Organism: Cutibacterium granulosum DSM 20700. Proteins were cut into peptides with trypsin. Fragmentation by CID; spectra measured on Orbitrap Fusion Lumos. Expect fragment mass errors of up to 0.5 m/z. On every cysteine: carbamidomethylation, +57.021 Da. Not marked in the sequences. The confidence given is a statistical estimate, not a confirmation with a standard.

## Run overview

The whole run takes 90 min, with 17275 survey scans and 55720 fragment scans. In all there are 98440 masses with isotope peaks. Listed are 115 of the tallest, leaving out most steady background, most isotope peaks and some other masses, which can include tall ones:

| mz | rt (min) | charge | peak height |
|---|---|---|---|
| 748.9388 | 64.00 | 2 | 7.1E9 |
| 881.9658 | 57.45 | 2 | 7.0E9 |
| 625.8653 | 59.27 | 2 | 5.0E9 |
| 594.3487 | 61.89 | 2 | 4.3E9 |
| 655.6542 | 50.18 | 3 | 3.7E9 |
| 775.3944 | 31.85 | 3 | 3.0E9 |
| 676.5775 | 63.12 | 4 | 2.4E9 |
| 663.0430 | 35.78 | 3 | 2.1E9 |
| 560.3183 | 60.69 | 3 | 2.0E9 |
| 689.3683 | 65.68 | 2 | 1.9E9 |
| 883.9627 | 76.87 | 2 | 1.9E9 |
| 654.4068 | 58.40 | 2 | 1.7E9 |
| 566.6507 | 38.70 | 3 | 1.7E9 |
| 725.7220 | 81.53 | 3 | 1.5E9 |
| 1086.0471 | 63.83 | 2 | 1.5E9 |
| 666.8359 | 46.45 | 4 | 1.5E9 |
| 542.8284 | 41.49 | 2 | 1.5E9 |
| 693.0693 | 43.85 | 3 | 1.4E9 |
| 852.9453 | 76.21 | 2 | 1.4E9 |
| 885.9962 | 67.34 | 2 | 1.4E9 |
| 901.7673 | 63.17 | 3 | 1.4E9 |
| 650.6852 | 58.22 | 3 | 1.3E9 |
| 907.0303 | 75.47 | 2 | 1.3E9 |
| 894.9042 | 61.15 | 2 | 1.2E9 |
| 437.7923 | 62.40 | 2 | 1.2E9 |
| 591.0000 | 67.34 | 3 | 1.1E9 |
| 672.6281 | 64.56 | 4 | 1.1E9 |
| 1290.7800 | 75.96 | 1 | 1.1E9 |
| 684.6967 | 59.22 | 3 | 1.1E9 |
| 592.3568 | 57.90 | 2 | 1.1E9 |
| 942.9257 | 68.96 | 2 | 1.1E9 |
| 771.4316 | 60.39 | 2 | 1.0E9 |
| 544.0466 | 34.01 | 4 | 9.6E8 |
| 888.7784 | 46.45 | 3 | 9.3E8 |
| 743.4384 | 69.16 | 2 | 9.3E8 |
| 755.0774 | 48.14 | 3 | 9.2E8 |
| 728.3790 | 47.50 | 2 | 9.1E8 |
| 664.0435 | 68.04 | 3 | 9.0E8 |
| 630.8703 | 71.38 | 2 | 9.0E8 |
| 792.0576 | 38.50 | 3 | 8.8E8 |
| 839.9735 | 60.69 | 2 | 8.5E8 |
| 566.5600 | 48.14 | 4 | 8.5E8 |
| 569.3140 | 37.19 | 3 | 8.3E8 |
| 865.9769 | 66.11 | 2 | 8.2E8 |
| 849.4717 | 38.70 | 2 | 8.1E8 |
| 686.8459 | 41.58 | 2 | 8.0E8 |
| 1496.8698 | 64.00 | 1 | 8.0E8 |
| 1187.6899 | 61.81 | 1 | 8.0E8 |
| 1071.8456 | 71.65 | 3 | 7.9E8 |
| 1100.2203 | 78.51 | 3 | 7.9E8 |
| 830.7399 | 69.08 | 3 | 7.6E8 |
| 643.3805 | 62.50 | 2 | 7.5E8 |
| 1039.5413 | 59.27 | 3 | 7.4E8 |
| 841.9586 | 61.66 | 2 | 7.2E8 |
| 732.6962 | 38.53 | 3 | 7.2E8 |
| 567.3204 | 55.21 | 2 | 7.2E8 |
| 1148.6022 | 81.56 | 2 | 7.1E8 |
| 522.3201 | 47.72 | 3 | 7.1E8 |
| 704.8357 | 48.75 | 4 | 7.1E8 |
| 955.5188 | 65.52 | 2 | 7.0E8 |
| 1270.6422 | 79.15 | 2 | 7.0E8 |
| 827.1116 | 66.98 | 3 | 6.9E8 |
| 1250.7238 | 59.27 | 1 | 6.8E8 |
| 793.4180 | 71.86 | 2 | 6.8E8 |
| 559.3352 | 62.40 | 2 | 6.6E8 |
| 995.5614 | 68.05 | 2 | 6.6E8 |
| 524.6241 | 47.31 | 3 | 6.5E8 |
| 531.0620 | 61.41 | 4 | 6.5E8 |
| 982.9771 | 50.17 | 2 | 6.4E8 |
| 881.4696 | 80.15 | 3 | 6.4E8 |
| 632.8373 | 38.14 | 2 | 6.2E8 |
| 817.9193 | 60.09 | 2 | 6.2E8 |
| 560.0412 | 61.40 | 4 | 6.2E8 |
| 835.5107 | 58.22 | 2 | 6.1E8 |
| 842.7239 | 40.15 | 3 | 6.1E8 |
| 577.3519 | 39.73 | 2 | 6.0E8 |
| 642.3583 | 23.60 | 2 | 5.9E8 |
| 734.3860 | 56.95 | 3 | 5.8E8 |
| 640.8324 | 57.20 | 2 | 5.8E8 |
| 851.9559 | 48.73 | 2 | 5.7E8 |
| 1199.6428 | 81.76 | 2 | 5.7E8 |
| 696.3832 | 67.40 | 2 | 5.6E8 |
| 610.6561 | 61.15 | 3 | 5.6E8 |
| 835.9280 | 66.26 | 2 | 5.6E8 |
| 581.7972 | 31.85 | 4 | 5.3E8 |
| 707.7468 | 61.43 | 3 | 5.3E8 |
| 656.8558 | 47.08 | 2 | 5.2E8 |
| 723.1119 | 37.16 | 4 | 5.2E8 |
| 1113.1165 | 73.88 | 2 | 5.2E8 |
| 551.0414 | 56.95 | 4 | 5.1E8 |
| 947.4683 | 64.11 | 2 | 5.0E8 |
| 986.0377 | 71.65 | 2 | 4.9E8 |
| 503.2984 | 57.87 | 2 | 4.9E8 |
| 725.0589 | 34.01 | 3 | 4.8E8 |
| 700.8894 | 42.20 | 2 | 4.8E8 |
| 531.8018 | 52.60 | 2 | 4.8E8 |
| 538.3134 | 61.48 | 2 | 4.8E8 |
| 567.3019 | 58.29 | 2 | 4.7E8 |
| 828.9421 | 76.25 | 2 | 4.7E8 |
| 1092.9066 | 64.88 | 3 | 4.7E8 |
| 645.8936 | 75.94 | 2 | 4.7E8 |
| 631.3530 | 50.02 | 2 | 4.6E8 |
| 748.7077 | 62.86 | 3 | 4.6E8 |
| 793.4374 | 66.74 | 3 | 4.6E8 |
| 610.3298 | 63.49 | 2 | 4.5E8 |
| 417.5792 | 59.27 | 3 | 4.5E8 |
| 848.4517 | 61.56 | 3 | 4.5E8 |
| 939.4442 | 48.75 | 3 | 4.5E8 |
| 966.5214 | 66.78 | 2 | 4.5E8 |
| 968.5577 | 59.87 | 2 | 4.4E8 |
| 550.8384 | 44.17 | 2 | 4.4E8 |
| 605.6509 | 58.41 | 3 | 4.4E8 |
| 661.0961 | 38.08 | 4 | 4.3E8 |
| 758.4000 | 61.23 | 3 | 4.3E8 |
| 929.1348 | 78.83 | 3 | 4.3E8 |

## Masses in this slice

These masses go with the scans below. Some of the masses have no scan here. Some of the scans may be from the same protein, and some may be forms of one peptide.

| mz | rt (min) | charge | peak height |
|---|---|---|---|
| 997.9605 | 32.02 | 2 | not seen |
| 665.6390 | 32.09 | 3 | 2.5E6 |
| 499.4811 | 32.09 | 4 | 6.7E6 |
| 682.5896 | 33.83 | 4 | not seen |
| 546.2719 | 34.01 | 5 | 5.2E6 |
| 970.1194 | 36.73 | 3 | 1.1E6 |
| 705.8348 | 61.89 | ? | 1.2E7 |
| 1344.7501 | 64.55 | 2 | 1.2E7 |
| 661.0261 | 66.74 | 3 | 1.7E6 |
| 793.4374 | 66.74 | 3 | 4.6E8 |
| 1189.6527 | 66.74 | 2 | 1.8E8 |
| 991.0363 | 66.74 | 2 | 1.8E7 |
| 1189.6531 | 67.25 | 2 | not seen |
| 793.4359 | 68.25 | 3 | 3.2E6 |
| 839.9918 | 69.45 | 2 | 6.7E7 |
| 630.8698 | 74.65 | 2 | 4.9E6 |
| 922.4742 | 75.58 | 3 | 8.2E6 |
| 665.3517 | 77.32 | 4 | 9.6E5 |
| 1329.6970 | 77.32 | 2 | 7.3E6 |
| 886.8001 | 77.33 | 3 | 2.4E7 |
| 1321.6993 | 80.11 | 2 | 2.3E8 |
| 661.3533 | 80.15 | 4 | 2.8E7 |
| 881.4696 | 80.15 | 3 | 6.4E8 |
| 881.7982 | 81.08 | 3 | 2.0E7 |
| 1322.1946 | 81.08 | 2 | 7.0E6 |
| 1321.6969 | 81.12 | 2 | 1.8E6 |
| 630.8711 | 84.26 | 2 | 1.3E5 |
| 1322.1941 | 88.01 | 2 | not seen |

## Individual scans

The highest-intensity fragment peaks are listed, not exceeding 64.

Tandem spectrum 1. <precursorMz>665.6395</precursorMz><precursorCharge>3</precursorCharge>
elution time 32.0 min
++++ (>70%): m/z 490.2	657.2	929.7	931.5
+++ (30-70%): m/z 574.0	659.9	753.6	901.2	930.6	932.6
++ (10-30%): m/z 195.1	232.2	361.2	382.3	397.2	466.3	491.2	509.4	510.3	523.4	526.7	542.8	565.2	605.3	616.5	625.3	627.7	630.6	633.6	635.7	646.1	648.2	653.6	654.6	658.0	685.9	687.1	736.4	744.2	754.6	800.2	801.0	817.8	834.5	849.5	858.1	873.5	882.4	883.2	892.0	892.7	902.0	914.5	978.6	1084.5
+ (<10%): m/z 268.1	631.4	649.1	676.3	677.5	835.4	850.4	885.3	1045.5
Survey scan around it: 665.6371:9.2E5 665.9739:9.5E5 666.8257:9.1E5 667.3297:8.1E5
Putative IDs:
1) HGSDIDRVHEIMDEEGR (very high, 99%)
Source protein: Pyruvate kinase (L860_01990, A0A9X5LWA9)
Annotated peaks:
ion	m/z
b2	195.1
y2	232.2
y3	361.2
b4	397.2
y4	490.2
y4 13C	491.2
b9++	509.4
b10++	574.0
y5	605.3
b6	625.3
b11++	630.6
prec-H2O+++	659.9
y11++	685.9
y6	736.4
b13++	753.6
y13++	800.2
y7	849.5
y7 13C	850.4
b15-H2O++	873.5
b15++	882.4
y15++	901.2
y16++	929.7
y8	978.6

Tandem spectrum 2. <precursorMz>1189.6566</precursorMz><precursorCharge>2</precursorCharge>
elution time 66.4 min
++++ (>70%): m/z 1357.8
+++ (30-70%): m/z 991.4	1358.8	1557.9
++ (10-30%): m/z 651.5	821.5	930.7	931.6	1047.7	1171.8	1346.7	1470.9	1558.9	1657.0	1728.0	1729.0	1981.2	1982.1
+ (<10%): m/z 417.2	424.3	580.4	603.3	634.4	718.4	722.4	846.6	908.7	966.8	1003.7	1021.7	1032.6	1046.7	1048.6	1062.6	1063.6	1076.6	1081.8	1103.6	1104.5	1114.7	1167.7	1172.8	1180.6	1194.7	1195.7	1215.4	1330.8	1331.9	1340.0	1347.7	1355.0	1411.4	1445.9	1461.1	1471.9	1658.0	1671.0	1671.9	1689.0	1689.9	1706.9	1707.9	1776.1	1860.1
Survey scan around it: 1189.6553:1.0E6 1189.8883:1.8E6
Putative IDs:
1) GINLPGVAVSIPALTEKDEADLR (very high, 99%)
Source protein: Pyruvate kinase (L860_01990, A0A9X5LWA9)
Annotated peaks:
ion	m/z
y5	603.3
b7-NH3	634.4
b7	651.5
y6	718.4
b8	722.4
b9	821.5
y7	846.6
b10	908.7
y19++	991.4
b11-H2O	1003.7
b11	1021.7
y20++	1047.7
y9	1076.6
b13-H2O	1171.8
y12	1357.8
y12 13C	1358.8
y13	1470.9
y13 13C	1471.9
y14	1557.9
y14 13C	1558.9
y15	1657.0
y15 13C	1658.0
y16	1728.0
y16 13C	1729.0
b18	1776.1
y19	1981.2
y19 13C	1982.1

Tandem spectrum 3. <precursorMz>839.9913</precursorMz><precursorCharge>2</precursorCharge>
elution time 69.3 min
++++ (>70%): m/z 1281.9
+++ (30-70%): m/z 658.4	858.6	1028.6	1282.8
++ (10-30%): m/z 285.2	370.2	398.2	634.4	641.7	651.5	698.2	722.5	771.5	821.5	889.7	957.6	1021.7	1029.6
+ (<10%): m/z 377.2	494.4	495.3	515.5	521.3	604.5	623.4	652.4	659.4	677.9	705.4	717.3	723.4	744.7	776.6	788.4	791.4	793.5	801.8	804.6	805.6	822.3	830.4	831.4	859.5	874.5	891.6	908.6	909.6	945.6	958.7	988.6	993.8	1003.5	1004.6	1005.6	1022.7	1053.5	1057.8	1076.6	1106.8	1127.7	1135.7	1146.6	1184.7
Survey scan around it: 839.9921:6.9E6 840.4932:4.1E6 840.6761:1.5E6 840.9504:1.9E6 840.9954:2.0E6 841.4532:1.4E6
Compared with scan 2, the neutral mass is about 699.33 Da lighter. The peaks in common include scan 2's b7, b8, b9, b10 and b11. Moved by the same mass: that scan's y9 to 377.2 (y3 here), y12 to 658.4 (y6 here), y13 to 771.5 (y7 here), y14 to 858.6 (y8 here), y15 to 957.6 (y9 here).
Putative IDs:
1) GINLPGVAVSIPALTEK (very high, 99%)
Source protein: Pyruvate kinase (L860_01990, A0A9X5LWA9)
Annotated peaks:
ion	m/z
b3	285.2
a4	370.2
y3	377.2
b4	398.2
b5	495.3
a7	623.4
b7-NH3	634.4
y13++	641.7
b7	651.5
b7 13C	652.4
y6	658.4
y6 13C	659.4
y14++	698.2
b8-NH3	705.4
b8	722.5
b8 13C	723.4
y7	771.5
a9	793.5
b9-NH3	804.6
b9	821.5
y8	858.6
y8 13C	859.5
b10-NH3	891.6
b10	908.6
y9	957.6
y9 13C	958.7
b11-H2O	1003.5
b11	1021.7
b11 13C	1022.7
y10	1028.6
y10 13C	1029.6
y11	1127.7
y12	1184.7
y13	1281.9
y13 13C	1282.8

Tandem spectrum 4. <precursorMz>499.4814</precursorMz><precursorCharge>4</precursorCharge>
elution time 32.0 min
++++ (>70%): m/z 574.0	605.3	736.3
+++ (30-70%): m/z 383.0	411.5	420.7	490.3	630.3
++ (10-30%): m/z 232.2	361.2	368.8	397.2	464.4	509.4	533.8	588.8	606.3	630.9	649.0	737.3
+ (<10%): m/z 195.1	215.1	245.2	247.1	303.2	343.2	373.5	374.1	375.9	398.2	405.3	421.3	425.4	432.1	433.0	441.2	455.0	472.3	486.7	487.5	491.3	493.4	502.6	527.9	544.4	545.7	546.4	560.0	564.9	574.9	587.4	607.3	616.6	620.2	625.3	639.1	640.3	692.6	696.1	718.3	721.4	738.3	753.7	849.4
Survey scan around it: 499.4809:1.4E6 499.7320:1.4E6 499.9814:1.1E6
Same neutral mass as scan 1, at another charge and at about the same time. The peaks in common include scan 1's b10++, b11++, y2, y3, y4, y5, y6 and y7.
Putative IDs:
1) HGSDIDRVHEIMDEEGR (very high, 99%)
Source protein: Pyruvate kinase (L860_01990, A0A9X5LWA9)
Annotated peaks:
ion	m/z
b2	195.1
y2	232.2
y3-H2O	343.2
y3	361.2
y6++	368.8
b10+++	383.0
b4	397.2
b4 13C	398.2
b11+++	420.7
b12+++	464.4
y4-H2O	472.3
y4	490.3
y4 13C	491.3
b9++	509.4
y13+++	533.8
b10++	574.0
b15+++	588.8
y5	605.3
y5 13C	606.3
y16+++	620.2
b6	625.3
b11++	630.3
b12++	696.1
y6-H2O	718.3
y6	736.3
y6 13C	737.3
y7	849.4

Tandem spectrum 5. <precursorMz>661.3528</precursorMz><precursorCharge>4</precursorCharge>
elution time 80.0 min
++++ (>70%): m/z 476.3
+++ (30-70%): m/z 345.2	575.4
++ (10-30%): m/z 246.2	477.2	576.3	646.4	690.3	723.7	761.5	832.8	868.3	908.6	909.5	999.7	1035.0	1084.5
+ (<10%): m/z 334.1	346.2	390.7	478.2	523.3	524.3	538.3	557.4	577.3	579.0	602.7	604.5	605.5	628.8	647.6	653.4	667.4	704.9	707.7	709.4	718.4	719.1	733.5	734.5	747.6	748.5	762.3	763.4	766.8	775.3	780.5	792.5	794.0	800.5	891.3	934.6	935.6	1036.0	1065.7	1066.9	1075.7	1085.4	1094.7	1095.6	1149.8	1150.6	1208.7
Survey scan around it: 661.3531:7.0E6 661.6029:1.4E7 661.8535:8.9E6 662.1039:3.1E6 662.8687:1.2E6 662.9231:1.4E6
Putative IDs:
1) LEKPQAIENLDAIIDAFDAVMVAR (very high, 99%)
Source protein: Pyruvate kinase (L860_01990, A0A9X5LWA9)
Annotated peaks:
ion	m/z
y2	246.2
y3	345.2
y4	476.3
y4 13C	477.2
y5-H2O	557.4
y5	575.4
y5 13C	576.3
y11++	604.5
y6	646.4
y6 13C	647.6
b6	667.4
b13++	718.4
y7	761.5
y7 13C	762.3
b14++	775.3
b7	780.5
b15++	832.8
b16++	868.3
y8	908.6
b19++	1035.0
b20++	1084.5
y10	1094.7
y10 13C	1095.6
b21++	1149.8

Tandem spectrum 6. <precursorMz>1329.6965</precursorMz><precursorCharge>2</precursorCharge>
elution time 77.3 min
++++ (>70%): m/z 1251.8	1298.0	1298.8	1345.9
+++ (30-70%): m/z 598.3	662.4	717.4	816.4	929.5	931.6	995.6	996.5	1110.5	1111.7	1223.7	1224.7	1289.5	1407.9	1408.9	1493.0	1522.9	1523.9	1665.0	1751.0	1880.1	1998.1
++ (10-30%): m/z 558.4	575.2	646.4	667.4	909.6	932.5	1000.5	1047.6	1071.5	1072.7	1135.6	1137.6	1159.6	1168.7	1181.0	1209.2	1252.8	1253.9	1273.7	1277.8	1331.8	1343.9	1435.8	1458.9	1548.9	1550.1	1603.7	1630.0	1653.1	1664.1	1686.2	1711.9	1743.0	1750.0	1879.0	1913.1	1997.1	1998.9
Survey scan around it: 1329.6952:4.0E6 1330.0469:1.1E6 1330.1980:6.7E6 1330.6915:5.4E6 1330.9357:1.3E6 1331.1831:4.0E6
Against scan 5, this peptide measures about 16.00 Da heavier. The peaks in common include scan 5's b6. Shifted by that mass: scan 5's y6 to 662.4, y10 to 1110.5.
Putative IDs:
1) LEKPQAIENLDAIIDAFDAVM[Oxidation]VAR (high, 90%)
Source protein: Pyruvate kinase (L860_01990, A0A9X5LWA9)
Annotated peaks:
ion	m/z
y6	662.4
b6	667.4
b8	909.6
y9	995.6
y9 13C	996.5
y10	1110.5
y11	1223.7
y11 13C	1224.7
b11	1251.8
b11 13C	1252.8
y13	1407.9
y13 13C	1408.9
b13	1435.8
y14	1522.9
y14 13C	1523.9
b14	1548.9
b15	1664.1
y16	1750.0
y16 13C	1751.0
y17	1879.0
b18	1997.1

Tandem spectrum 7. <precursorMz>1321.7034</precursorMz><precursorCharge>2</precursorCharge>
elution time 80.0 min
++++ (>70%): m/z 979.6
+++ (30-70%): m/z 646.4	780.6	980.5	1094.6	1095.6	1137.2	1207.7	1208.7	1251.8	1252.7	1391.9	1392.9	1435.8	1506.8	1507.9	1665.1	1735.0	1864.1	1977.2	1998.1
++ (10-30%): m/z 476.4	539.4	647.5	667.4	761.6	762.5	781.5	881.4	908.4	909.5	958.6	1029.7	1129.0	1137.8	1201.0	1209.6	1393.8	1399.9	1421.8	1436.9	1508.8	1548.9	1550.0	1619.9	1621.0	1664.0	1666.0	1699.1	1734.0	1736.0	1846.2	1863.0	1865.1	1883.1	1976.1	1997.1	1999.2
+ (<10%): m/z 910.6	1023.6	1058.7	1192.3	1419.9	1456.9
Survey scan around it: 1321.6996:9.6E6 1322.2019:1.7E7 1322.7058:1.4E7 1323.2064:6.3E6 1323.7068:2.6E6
Same neutral mass as scan 5, in a different charge state and at about the same time. Shared peaks include scan 5's b6, b7, y4, y6, y7, y8 and y10.
Putative IDs:
1) LEKPQAIENLDAIIDAFDAVMVAR (very high, 99%)
Source protein: Pyruvate kinase (L860_01990, A0A9X5LWA9)
Annotated peaks:
ion	m/z
y4	476.4
y6	646.4
y6 13C	647.5
b6	667.4
y7	761.6
b7	780.6
b7 13C	781.5
y8	908.4
y8 13C	909.5
y9	979.6
y9 13C	980.5
b9	1023.6
y10	1094.6
y10 13C	1095.6
y22++	1201.0
y11	1207.7
y11 13C	1208.7
b11	1251.8
b11 13C	1252.7
y13	1391.9
y13 13C	1392.9
b13	1435.8
b13 13C	1436.9
y14	1506.8
b14	1548.9
b14 13C	1550.0
y15	1619.9
y15 13C	1621.0
b15	1664.0
b15 13C	1665.1
y16	1734.0
b16	1735.0
b16 13C	1736.0
y17	1863.0
b17-H2O	1864.1
b17-H2O 13C	1865.1
y18	1976.1
b18	1997.1

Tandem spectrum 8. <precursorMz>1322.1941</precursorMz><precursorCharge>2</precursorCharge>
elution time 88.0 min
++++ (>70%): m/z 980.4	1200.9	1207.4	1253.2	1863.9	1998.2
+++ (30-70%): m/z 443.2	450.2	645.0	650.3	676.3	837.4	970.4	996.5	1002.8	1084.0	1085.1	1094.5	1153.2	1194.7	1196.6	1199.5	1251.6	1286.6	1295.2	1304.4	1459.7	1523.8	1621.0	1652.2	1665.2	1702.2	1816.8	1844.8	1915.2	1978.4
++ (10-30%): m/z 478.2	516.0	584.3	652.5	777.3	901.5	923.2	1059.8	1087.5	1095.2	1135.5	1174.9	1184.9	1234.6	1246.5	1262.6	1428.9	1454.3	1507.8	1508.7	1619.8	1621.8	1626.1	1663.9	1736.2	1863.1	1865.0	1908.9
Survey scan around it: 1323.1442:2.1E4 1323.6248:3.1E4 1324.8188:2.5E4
Putative IDs:
1) LEKPQAIEN[Deamidated]LDAIIDAFDAVMVAR (very low, 25%)
2) LEKPQAIENLDAIIDAFDAVMVAR[Deamidated] (very low, 5%)
These differ only in where the modification sits.
Source protein: Pyruvate kinase (L860_01990, A0A9X5LWA9), if the peptide is right
Annotated peaks, assuming the first:
ion	m/z
y10	1094.5
y11	1207.4
b11-H2O	1234.6
y15	1619.8
b15	1665.2
b16	1736.2
y17	1863.9
b18	1998.2

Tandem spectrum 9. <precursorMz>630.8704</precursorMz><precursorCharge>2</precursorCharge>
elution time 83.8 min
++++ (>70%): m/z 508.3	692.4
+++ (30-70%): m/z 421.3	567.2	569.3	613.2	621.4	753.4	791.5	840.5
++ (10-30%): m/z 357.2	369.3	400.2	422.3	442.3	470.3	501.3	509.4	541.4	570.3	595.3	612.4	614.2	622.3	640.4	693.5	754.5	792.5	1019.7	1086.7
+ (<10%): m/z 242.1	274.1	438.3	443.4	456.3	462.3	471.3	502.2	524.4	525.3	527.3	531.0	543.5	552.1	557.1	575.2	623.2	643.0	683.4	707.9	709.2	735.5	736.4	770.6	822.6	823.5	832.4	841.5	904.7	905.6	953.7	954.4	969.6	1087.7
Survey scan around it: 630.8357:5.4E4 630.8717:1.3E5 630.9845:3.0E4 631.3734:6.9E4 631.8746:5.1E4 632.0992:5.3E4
Putative IDs:
1) AGIDLVALSFVR (very high, 99%)
Source protein: Pyruvate kinase (L860_01990, A0A9X5LWA9)
Annotated peaks:
ion	m/z
b3	242.1
y2	274.1
b4	357.2
y3	421.3
y3 13C	422.3
a5	442.3
b5	470.3
b5 13C	471.3
y9-H2O++	501.3
y4	508.3
y4 13C	509.4
a6	541.4
y10++	567.2
b6	569.3
b6 13C	570.3
y11++	595.3
a7	612.4
y5	621.4
b7	640.4
y6	692.4
y6 13C	693.5
b8-H2O	735.5
b8	753.4
b8 13C	754.5
y7	791.5
y7 13C	792.5
b9	840.5
b9 13C	841.5
y8	904.7
y8 13C	905.6
b10-H2O	969.6
y9	1019.7
b11	1086.7
b11 13C	1087.7

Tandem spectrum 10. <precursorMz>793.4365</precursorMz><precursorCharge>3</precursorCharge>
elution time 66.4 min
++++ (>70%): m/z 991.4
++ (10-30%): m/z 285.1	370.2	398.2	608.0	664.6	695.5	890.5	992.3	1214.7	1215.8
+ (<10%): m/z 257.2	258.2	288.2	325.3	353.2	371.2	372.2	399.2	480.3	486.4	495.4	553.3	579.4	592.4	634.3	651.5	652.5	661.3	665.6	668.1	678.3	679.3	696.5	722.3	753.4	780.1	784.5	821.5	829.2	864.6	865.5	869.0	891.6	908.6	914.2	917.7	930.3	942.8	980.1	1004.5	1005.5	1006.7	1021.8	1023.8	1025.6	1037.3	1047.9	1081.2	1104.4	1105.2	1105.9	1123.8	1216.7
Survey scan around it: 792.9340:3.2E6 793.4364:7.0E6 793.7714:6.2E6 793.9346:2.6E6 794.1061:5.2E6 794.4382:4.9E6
The same neutral mass as scan 2, at another charge and at about the same time. Shared peaks include scan 2's b7, b8, b9 and y19++.
Putative IDs:
1) GINLPGVAVSIPALTEKDEADLR (very high, 99%)
Source protein: Pyruvate kinase (L860_01990, A0A9X5LWA9)
Annotated peaks:
ion	m/z
b3	285.1
y2	288.2
a4	370.2
b4	398.2
b4 13C	399.2
b5	495.4
b7-NH3	634.3
b7	651.5
b7 13C	652.5
b8	722.3
b9	821.5
y16++	864.6
b10-H2O	890.5
y19++	991.4
b11-NH3	1004.5
b11-NH3 13C	1005.5

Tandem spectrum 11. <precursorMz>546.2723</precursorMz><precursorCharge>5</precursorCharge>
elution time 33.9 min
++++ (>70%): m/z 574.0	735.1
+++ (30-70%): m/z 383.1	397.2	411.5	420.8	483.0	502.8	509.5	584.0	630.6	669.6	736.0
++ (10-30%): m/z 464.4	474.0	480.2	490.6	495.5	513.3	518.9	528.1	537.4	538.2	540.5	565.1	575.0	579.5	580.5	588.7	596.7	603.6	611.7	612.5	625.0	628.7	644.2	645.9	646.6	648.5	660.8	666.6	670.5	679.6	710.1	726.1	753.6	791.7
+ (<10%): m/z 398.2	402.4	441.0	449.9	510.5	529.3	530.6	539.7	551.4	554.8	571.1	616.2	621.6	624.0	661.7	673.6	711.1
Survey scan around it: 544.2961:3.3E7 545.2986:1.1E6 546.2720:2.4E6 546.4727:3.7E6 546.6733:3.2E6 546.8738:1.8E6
Against scan 1, the neutral mass is about 732.43 Da heavier. Recurring here: scan 1's b4, b9++, b10++, b11++ and b13++.
Putative IDs:
1) HGSDIDRVHEIMDEEGRHTPVVAK (high, 90%)
Source protein: Pyruvate kinase (L860_01990, A0A9X5LWA9)
Annotated peaks:
ion	m/z
b4	397.2
b4 13C	398.2
y9++	483.0
b13+++	502.8
b9++	509.5
y5	513.3
b10++	574.0
b11++	630.6
y12++	669.6
y13++	735.1
b13++	753.6
y14++	791.7

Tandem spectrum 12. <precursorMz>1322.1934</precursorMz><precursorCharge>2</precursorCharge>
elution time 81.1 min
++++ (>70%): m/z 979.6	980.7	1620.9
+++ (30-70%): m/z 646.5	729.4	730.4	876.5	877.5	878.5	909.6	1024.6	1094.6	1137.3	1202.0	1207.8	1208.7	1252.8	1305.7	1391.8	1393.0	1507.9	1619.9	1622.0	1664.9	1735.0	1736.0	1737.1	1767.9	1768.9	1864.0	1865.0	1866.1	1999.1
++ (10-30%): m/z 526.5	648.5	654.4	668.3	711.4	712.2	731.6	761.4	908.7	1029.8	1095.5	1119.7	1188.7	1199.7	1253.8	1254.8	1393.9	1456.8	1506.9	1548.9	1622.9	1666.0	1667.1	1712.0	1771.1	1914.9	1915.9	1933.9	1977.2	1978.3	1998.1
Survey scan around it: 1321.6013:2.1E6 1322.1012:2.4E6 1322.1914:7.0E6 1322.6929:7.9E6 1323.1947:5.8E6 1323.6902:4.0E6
Compared with scan 7, this peptide measures about 0.98 Da heavier. The peaks in common include scan 7's y7, y8, y9, y10, y11, y13, y14 and y15.
Putative IDs:
1) LEKPQAIEN[Deamidated]LDAIIDAFDAVMVAR (very high, 98%)
Source protein: Pyruvate kinase (L860_01990, A0A9X5LWA9)
Annotated peaks:
ion	m/z
y6	646.5
y7	761.4
y8	908.7
b8	909.6
y9	979.6
y9 13C	980.7
b9	1024.6
y10	1094.6
y10 13C	1095.5
b10-H2O	1119.7
y21++	1137.3
b22++	1199.7
y11	1207.8
y11 13C	1208.7
b11	1252.8
b11 13C	1253.8
b12-H2O	1305.7
y13	1391.8
y13 13C	1393.0
y14	1506.9
y15	1619.9
b15	1664.9
b15 13C	1666.0
y16	1735.0
y17	1864.0
y17 13C	1865.0
y18	1977.2
y18 13C	1978.3
b18	1998.1
b18 13C	1999.1

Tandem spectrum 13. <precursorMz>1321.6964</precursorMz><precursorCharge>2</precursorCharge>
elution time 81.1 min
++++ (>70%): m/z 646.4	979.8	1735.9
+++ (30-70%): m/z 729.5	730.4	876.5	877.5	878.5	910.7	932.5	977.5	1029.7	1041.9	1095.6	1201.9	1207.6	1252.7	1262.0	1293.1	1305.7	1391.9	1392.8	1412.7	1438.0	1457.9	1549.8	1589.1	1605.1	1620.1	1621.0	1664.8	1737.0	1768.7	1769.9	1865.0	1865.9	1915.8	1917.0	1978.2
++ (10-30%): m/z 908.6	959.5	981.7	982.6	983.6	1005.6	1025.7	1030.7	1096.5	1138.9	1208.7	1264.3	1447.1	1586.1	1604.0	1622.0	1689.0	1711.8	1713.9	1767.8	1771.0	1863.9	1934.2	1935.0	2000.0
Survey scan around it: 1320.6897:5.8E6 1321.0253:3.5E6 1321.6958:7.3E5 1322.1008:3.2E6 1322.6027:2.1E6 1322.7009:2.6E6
Same precursor as scan 7. The peaks in common include that scan's y6, y8, y11, y13 and y15.
Putative IDs:
1) LEKPQAIENLDAIIDAFDAVMVAR (high, 90%)
Source protein: Pyruvate kinase (L860_01990, A0A9X5LWA9)
Annotated peaks:
ion	m/z
y6	646.4
y8	908.6
y9 or y18-H2O++	979.8
b9-H2O	1005.6
y11	1207.6
y11 13C	1208.7
y13	1391.9
y15	1620.1
y15 13C	1621.0
b17-H2O	1863.9

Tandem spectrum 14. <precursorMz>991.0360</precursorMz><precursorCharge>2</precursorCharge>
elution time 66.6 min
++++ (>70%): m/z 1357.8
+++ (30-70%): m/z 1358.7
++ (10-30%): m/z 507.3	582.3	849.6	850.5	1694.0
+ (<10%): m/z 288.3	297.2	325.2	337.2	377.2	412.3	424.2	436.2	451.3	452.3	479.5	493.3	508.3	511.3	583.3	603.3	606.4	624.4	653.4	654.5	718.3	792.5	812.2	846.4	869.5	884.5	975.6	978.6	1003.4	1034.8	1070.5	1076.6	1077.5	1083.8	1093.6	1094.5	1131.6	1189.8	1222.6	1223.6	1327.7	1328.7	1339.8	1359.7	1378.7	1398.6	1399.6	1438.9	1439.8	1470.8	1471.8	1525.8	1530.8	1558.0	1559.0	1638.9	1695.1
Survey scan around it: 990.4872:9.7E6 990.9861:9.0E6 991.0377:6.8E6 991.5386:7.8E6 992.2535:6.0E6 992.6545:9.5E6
Compared with scan 10, the neutral mass is about 397.23 Da lighter. The two peak together, so the shorter may have broken off the longer in the ion source. The peaks in common include that scan's y2. Moved by the same mass: that scan's b8 to 325.2 (b4 here), b9 to 424.2 (b5 here).
Putative IDs:
1) PGVAVSIPALTEKDEADLR (very high, 99%)
Source protein: Pyruvate kinase (L860_01990, A0A9X5LWA9)
Annotated peaks:
ion	m/z
y2	288.3
a4	297.2
b4	325.2
b5	424.2
b6-H2O	493.3
b6	511.3
y5	603.3
b7-H2O	606.4
b7	624.4
y6	718.3
b9	792.5
y7	846.4
y8	975.6
y9	1076.6
y9 13C	1077.5
y10	1189.8
y12-H2O	1339.8
y12	1357.8
y12 13C	1358.7
b14	1378.7
y13	1470.8
y13 13C	1471.8
y14	1558.0
y14 13C	1559.0
y15-H2O	1638.9
b17	1694.0
b17 13C	1695.1

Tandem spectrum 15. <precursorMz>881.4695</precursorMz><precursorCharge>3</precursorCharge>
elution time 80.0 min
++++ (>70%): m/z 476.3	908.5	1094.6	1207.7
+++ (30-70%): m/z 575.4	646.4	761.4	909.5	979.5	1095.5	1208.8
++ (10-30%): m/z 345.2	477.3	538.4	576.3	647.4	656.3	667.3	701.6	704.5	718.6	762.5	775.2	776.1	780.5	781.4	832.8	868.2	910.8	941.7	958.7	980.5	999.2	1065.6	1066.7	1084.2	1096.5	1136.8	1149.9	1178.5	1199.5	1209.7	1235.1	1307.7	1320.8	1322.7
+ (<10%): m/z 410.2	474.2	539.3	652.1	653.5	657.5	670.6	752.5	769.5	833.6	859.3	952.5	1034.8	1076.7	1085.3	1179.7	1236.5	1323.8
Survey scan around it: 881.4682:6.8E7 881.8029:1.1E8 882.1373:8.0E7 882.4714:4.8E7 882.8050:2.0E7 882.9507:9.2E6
Same neutral mass as scan 5, at another charge and at about the same time. Shared peaks include scan 5's b21++, y3, y4, y5, y6, y7, y8 and y10.
Putative IDs:
1) LEKPQAIENLDAIIDAFDAVMVAR (very high, 99%)
Source protein: Pyruvate kinase (L860_01990, A0A9X5LWA9)
Annotated peaks:
ion	m/z
y3	345.2
y4	476.3
y4 13C	477.3
y5	575.4
y5 13C	576.3
y6	646.4
y6 13C	647.4
b6	667.3
b13++	718.6
a7	752.5
y7	761.4
b14++	775.2
b7	780.5
b7 13C	781.4
b16++	868.2
y8	908.5
b17++	941.7
y9	979.5
y9 13C	980.5
b18++	999.2
b19++	1034.8
b20++	1084.2
y10	1094.6
y10 13C	1095.5
y21++ or b10	1136.8
b21++	1149.9
b22++	1199.5
y11	1207.7
y11 13C	1208.8
b23++	1235.1
y12	1320.8
b12	1322.7
b12 13C	1323.8

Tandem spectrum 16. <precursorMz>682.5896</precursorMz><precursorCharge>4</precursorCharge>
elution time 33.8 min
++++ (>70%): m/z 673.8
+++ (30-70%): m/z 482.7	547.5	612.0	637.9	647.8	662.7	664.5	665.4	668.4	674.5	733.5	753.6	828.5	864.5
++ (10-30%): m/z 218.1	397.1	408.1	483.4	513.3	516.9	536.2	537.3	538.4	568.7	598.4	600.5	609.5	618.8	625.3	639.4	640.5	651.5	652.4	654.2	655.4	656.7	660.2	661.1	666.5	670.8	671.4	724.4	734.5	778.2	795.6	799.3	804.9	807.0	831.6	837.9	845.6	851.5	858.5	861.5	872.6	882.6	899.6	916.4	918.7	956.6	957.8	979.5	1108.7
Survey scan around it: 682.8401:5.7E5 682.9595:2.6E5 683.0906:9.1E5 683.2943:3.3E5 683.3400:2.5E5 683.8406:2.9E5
Same neutral mass as scan 11, at another charge and at about the same time. Shared peaks include scan 11's b4, b13++, y5 and y9++.
Putative IDs:
1) HGSDIDRVHEIMDEEGRHTPVVAK (high, 90%)
Source protein: Pyruvate kinase (L860_01990, A0A9X5LWA9)
Annotated peaks:
ion	m/z
y2	218.1
b4	397.1
y9++	482.7
y5	513.3
y10++	547.5
y11++	612.0
b6	625.3
b13++	753.6
y23+++	864.5
b15++	882.6

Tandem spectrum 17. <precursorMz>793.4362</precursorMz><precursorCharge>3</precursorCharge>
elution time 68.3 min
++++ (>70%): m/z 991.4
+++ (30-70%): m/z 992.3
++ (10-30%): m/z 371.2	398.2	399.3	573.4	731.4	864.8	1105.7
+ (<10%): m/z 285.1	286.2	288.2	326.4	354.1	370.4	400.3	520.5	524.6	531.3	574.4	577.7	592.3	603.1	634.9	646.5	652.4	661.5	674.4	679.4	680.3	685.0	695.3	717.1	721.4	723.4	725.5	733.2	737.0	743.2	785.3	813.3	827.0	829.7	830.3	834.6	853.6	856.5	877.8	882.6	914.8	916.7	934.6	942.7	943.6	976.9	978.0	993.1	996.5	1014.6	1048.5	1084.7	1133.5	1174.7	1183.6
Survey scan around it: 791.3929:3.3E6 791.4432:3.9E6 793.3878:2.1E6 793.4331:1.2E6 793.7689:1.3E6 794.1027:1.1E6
The same precursor as scan 10, but 2 min later. The peaks in common include scan 10's b3, b4, y2, y16++ and y19++.
Putative IDs:
1) GINLPGVAVSIPALTEKDEADLR (high, 90%)
Source protein: Pyruvate kinase (L860_01990, A0A9X5LWA9)
Annotated peaks:
ion	m/z
b3	285.1
y2	288.2
b4	398.2
y12++	679.4
y16++	864.8
y18++	942.7
y19++	991.4

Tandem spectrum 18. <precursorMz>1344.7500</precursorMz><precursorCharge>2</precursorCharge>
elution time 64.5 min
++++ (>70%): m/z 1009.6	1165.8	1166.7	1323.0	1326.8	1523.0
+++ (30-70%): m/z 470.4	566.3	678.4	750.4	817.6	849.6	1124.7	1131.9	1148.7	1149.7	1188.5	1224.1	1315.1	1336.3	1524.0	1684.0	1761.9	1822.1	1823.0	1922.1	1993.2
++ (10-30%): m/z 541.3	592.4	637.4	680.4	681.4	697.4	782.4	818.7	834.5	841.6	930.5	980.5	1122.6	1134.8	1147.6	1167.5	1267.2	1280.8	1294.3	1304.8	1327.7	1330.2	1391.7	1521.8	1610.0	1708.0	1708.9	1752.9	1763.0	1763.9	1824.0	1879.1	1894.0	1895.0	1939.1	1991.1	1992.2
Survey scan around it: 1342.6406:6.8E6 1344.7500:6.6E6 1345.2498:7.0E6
Putative IDs:
1) LQAKPVIVATQMLESMIHAPRPTR as its M+1 isotope (very high, 98%)
Source protein: Pyruvate kinase (L860_01990, A0A9X5LWA9)
Annotated peaks:
ion	m/z
b6	637.4
y6-NH3	680.4
y6	697.4
b7	750.4
y7	834.5
b8	849.6
y8-NH3	930.5
b11-H2O	1131.9
y10-H2O	1147.6
y10	1165.8
y21++	1188.5
y22++	1224.1
b12	1280.8
y13-NH3	1521.8
b14	1523.0
b14 13C	1524.0
b15	1610.0
b18	1991.1
b18 13C	1992.2

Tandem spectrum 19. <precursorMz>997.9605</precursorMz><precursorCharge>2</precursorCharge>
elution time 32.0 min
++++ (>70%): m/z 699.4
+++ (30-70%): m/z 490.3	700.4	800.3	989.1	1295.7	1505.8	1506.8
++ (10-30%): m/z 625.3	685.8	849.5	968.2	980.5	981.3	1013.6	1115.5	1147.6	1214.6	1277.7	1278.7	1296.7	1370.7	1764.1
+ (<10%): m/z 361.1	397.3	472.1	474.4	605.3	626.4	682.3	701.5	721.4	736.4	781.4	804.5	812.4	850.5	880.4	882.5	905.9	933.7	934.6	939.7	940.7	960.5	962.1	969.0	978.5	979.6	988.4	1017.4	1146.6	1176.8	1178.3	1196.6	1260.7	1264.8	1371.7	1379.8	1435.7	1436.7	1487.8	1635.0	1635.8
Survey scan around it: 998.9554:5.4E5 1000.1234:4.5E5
Same neutral mass as scan 1, at another charge and at about the same time. Recurring here: that scan's y3, y4, y5, y6, y7, y8, y11++ and y13++.
Putative IDs:
1) HGSDIDRVHEIMDEEGR (high, 90%)
Source protein: Pyruvate kinase (L860_01990, A0A9X5LWA9)
Annotated peaks:
ion	m/z
y3	361.1
b4	397.3
y4	490.3
y5	605.3
b6	625.3
b6 13C	626.4
y11++	685.8
y6	736.4
b7	781.4
y13++	800.3
y7	849.5
y7 13C	850.5
b8	880.4
b15++	882.5
y8-H2O	960.5
y8	978.5
prec-H2O++	989.1
b9	1017.4
y9	1115.5
b10	1146.6
y10-H2O	1196.6
y10	1214.6
y11	1370.7
y11 13C	1371.7
b13-H2O	1487.8
b13	1505.8
b13 13C	1506.8

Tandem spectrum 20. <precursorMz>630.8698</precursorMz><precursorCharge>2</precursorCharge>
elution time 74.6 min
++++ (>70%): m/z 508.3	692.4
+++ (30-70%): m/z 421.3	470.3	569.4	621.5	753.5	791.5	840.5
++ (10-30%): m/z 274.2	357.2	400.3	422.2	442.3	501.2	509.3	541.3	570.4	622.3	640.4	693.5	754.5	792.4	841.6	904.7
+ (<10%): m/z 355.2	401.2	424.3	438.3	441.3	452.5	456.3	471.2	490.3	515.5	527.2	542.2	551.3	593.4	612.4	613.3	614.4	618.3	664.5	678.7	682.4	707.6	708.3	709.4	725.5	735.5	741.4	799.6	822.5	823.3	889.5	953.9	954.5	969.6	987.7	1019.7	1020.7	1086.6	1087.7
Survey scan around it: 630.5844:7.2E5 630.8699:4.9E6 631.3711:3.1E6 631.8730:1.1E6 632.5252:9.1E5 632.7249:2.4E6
The same precursor as scan 9, but 9 min earlier. Shared peaks include that scan's y2, y3, y4, y5, y6, y7, y8 and y9.
Putative IDs:
1) AGIDLVALSFVR (very high, 99%)
Source protein: Pyruvate kinase (L860_01990, A0A9X5LWA9)
Annotated peaks:
ion	m/z
y2	274.2
b4	357.2
y3	421.3
y3 13C	422.2
a5	442.3
b5	470.3
b5 13C	471.2
y4-H2O	490.3
y4	508.3
y4 13C	509.3
b6-H2O	551.3
b6	569.4
b6 13C	570.4
a7	612.4
y5	621.5
b7	640.4
y6	692.4
y6 13C	693.5
a8	725.5
b8-H2O	735.5
b8	753.5
b8 13C	754.5
y7	791.5
y7 13C	792.4
b9-H2O	822.5
b9-H2O 13C	823.3
b9	840.5
b9 13C	841.6
y8	904.7
b10-H2O	969.6
b10	987.7
y9	1019.7
y9 13C	1020.7
b11	1086.6
b11 13C	1087.7

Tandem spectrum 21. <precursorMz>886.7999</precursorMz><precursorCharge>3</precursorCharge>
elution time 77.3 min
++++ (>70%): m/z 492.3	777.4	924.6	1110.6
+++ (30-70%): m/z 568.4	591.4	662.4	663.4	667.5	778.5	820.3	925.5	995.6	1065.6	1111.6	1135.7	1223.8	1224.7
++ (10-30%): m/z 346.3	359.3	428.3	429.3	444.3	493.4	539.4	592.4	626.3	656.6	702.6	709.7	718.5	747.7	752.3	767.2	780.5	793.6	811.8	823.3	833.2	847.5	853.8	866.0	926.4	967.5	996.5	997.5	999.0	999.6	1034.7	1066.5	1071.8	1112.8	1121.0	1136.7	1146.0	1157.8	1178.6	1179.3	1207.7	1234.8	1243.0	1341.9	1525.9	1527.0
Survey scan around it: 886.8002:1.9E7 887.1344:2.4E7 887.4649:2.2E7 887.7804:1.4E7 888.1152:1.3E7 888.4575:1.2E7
The same neutral mass as scan 6, in a different charge state and at about the same time. Shared peaks include scan 6's b6, y6, y9, y10 and y11.
Putative IDs:
1) LEKPQAIENLDAIIDAFDAVM[Oxidation]VAR (very high, 99%)
Source protein: Pyruvate kinase (L860_01990, A0A9X5LWA9)
Annotated peaks:
ion	m/z
y4	492.3
y4 13C	493.4
y5	591.4
y5 13C	592.4
y6	662.4
b6	667.5
b13-H2O++	709.7
b13++	718.5
y7	777.4
y7 13C	778.5
b7	780.5
y8	924.6
y9	995.6
b18++	999.0
b19++	1034.7
y10	1110.6
y10 13C	1111.6
b21++	1157.8
y11	1223.8
b23++	1243.0

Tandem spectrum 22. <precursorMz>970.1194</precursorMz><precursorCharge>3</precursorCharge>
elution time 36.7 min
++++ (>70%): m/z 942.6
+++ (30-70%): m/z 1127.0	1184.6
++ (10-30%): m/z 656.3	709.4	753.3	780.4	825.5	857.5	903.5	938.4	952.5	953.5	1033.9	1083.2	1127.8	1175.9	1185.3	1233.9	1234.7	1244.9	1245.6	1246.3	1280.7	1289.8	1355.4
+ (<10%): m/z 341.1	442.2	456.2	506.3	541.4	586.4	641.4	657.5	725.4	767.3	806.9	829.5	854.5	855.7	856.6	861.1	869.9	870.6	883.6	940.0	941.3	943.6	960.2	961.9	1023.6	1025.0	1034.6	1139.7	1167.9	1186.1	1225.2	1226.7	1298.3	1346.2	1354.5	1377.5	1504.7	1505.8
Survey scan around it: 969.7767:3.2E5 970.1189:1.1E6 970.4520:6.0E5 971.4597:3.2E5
Putative IDs:
1) TVLQVDSVEGN[Deamidated]DVNCHCTVAGPVGDHK (low, 60%)
2) TVLQVDSVEGNDVN[Deamidated]CHCTVAGPVGDHK (very low, 30%)
These differ only in where the modification sits.
Source protein: Pyruvate kinase (L860_01990, A0A9X5LWA9)
Annotated peaks, assuming the first:
ion	m/z
b4	442.2
y4	456.2
b5	541.4
b6	656.3
b6 13C	657.5
y7	709.4
b7-H2O	725.4
y14-H2O++	767.3
y8	780.4
b8-NH3	825.5
y16++	883.6
y25+++	903.5
y17++	941.3
y19-H2O++	1025.0
y19++	1033.9
y21++	1127.0
y22++	1184.6
y23-H2O++	1225.2
y23++	1233.9
y24++	1298.3
y25++	1354.5

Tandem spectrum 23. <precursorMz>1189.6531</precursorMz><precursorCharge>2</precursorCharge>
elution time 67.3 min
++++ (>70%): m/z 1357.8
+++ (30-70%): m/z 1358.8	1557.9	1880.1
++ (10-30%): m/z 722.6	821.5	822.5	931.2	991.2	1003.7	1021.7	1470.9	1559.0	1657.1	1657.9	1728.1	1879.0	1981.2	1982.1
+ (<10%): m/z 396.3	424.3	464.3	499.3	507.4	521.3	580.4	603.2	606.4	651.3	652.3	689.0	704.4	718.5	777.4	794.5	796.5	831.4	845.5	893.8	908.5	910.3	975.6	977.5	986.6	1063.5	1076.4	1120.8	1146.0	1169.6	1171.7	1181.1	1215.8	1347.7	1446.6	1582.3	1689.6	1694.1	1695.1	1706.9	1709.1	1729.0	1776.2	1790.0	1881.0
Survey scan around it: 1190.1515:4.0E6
Same neutral mass as scan 10, in a different charge state. Recurring here: that scan's b8, b9 and y19++.
Putative IDs:
1) GINLPGVAVSIPALTEKDEADLR (high, 90%)
Source protein: Pyruvate kinase (L860_01990, A0A9X5LWA9)
Annotated peaks:
ion	m/z
b8-H2O	704.4
y6	718.5
b8	722.6
b9	821.5
b10	908.5
y8	975.6
y19++	991.2
b11-H2O	1003.7
b11	1021.7
y10-H2O	1171.7
y12	1357.8
y12 13C	1358.8
y13	1470.9
y14	1557.9
y14 13C	1559.0
y15	1657.1
y16	1728.1
y16 13C	1729.0
b18	1776.2
y19	1981.2
y19 13C	1982.1

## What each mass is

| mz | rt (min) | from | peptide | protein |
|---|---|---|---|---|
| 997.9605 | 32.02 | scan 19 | HGSDIDRVHEIMDEEGR | Pyruvate kinase (A0A9X5LWA9) |
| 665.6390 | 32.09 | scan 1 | HGSDIDRVHEIMDEEGR | Pyruvate kinase (A0A9X5LWA9) |
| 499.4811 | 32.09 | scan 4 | HGSDIDRVHEIMDEEGR | Pyruvate kinase (A0A9X5LWA9) |
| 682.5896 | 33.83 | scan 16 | HGSDIDRVHEIMDEEGRHTPVVAK | Pyruvate kinase (A0A9X5LWA9) |
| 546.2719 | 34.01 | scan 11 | HGSDIDRVHEIMDEEGRHTPVVAK | Pyruvate kinase (A0A9X5LWA9) |
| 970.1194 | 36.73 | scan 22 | TVLQVDSVEGN[Deamidated]DVNCHCTVAGPVGDHK (site uncertain) | Pyruvate kinase (A0A9X5LWA9) |
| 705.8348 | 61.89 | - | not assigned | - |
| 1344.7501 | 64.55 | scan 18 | LQAKPVIVATQMLESMIHAPRPTR as its M+1 isotope | Pyruvate kinase (A0A9X5LWA9) |
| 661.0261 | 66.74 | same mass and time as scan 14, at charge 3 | PGVAVSIPALTEKDEADLR | Pyruvate kinase (A0A9X5LWA9) |
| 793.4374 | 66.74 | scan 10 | GINLPGVAVSIPALTEKDEADLR | Pyruvate kinase (A0A9X5LWA9) |
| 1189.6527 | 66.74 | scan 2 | GINLPGVAVSIPALTEKDEADLR | Pyruvate kinase (A0A9X5LWA9) |
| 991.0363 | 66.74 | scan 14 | PGVAVSIPALTEKDEADLR | Pyruvate kinase (A0A9X5LWA9) |
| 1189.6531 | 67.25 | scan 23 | GINLPGVAVSIPALTEKDEADLR | Pyruvate kinase (A0A9X5LWA9) |
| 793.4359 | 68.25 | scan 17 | GINLPGVAVSIPALTEKDEADLR | Pyruvate kinase (A0A9X5LWA9) |
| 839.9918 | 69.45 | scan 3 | GINLPGVAVSIPALTEK | Pyruvate kinase (A0A9X5LWA9) |
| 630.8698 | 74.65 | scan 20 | AGIDLVALSFVR | Pyruvate kinase (A0A9X5LWA9) |
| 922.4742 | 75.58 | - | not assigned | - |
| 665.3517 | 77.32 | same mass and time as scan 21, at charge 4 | LEKPQAIENLDAIIDAFDAVM[Oxidation]VAR | Pyruvate kinase (A0A9X5LWA9) |
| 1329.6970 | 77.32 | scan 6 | LEKPQAIENLDAIIDAFDAVM[Oxidation]VAR | Pyruvate kinase (A0A9X5LWA9) |
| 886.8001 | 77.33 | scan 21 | LEKPQAIENLDAIIDAFDAVM[Oxidation]VAR | Pyruvate kinase (A0A9X5LWA9) |
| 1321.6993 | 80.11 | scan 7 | LEKPQAIENLDAIIDAFDAVMVAR | Pyruvate kinase (A0A9X5LWA9) |
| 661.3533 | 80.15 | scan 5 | LEKPQAIENLDAIIDAFDAVMVAR | Pyruvate kinase (A0A9X5LWA9) |
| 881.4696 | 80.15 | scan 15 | LEKPQAIENLDAIIDAFDAVMVAR | Pyruvate kinase (A0A9X5LWA9) |
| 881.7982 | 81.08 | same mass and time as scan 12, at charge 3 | LEKPQAIEN[Deamidated]LDAIIDAFDAVMVAR | Pyruvate kinase (A0A9X5LWA9) |
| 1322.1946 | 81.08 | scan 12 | LEKPQAIEN[Deamidated]LDAIIDAFDAVMVAR | Pyruvate kinase (A0A9X5LWA9) |
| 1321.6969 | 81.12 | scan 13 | LEKPQAIENLDAIIDAFDAVMVAR | Pyruvate kinase (A0A9X5LWA9) |
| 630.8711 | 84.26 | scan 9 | AGIDLVALSFVR | Pyruvate kinase (A0A9X5LWA9) |
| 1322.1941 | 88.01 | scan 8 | LEKPQAIEN[Deamidated]LDAIIDAFDAVMVAR (only a guess) | Pyruvate kinase (A0A9X5LWA9), if the peptide is right |

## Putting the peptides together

- Scans 1, 2, 3, 4, 5, 6, 7, 9, 10, 11, 12, 13, 14, 15, 16, 17, 18, 19, 20, 21, 22 and 23: 9 peptides of Pyruvate kinase (L860_01990, A0A9X5LWA9). These scans cover residues 115-164, 169-228 and 253-276 of its 458 residues. Scan 8 may belong here too.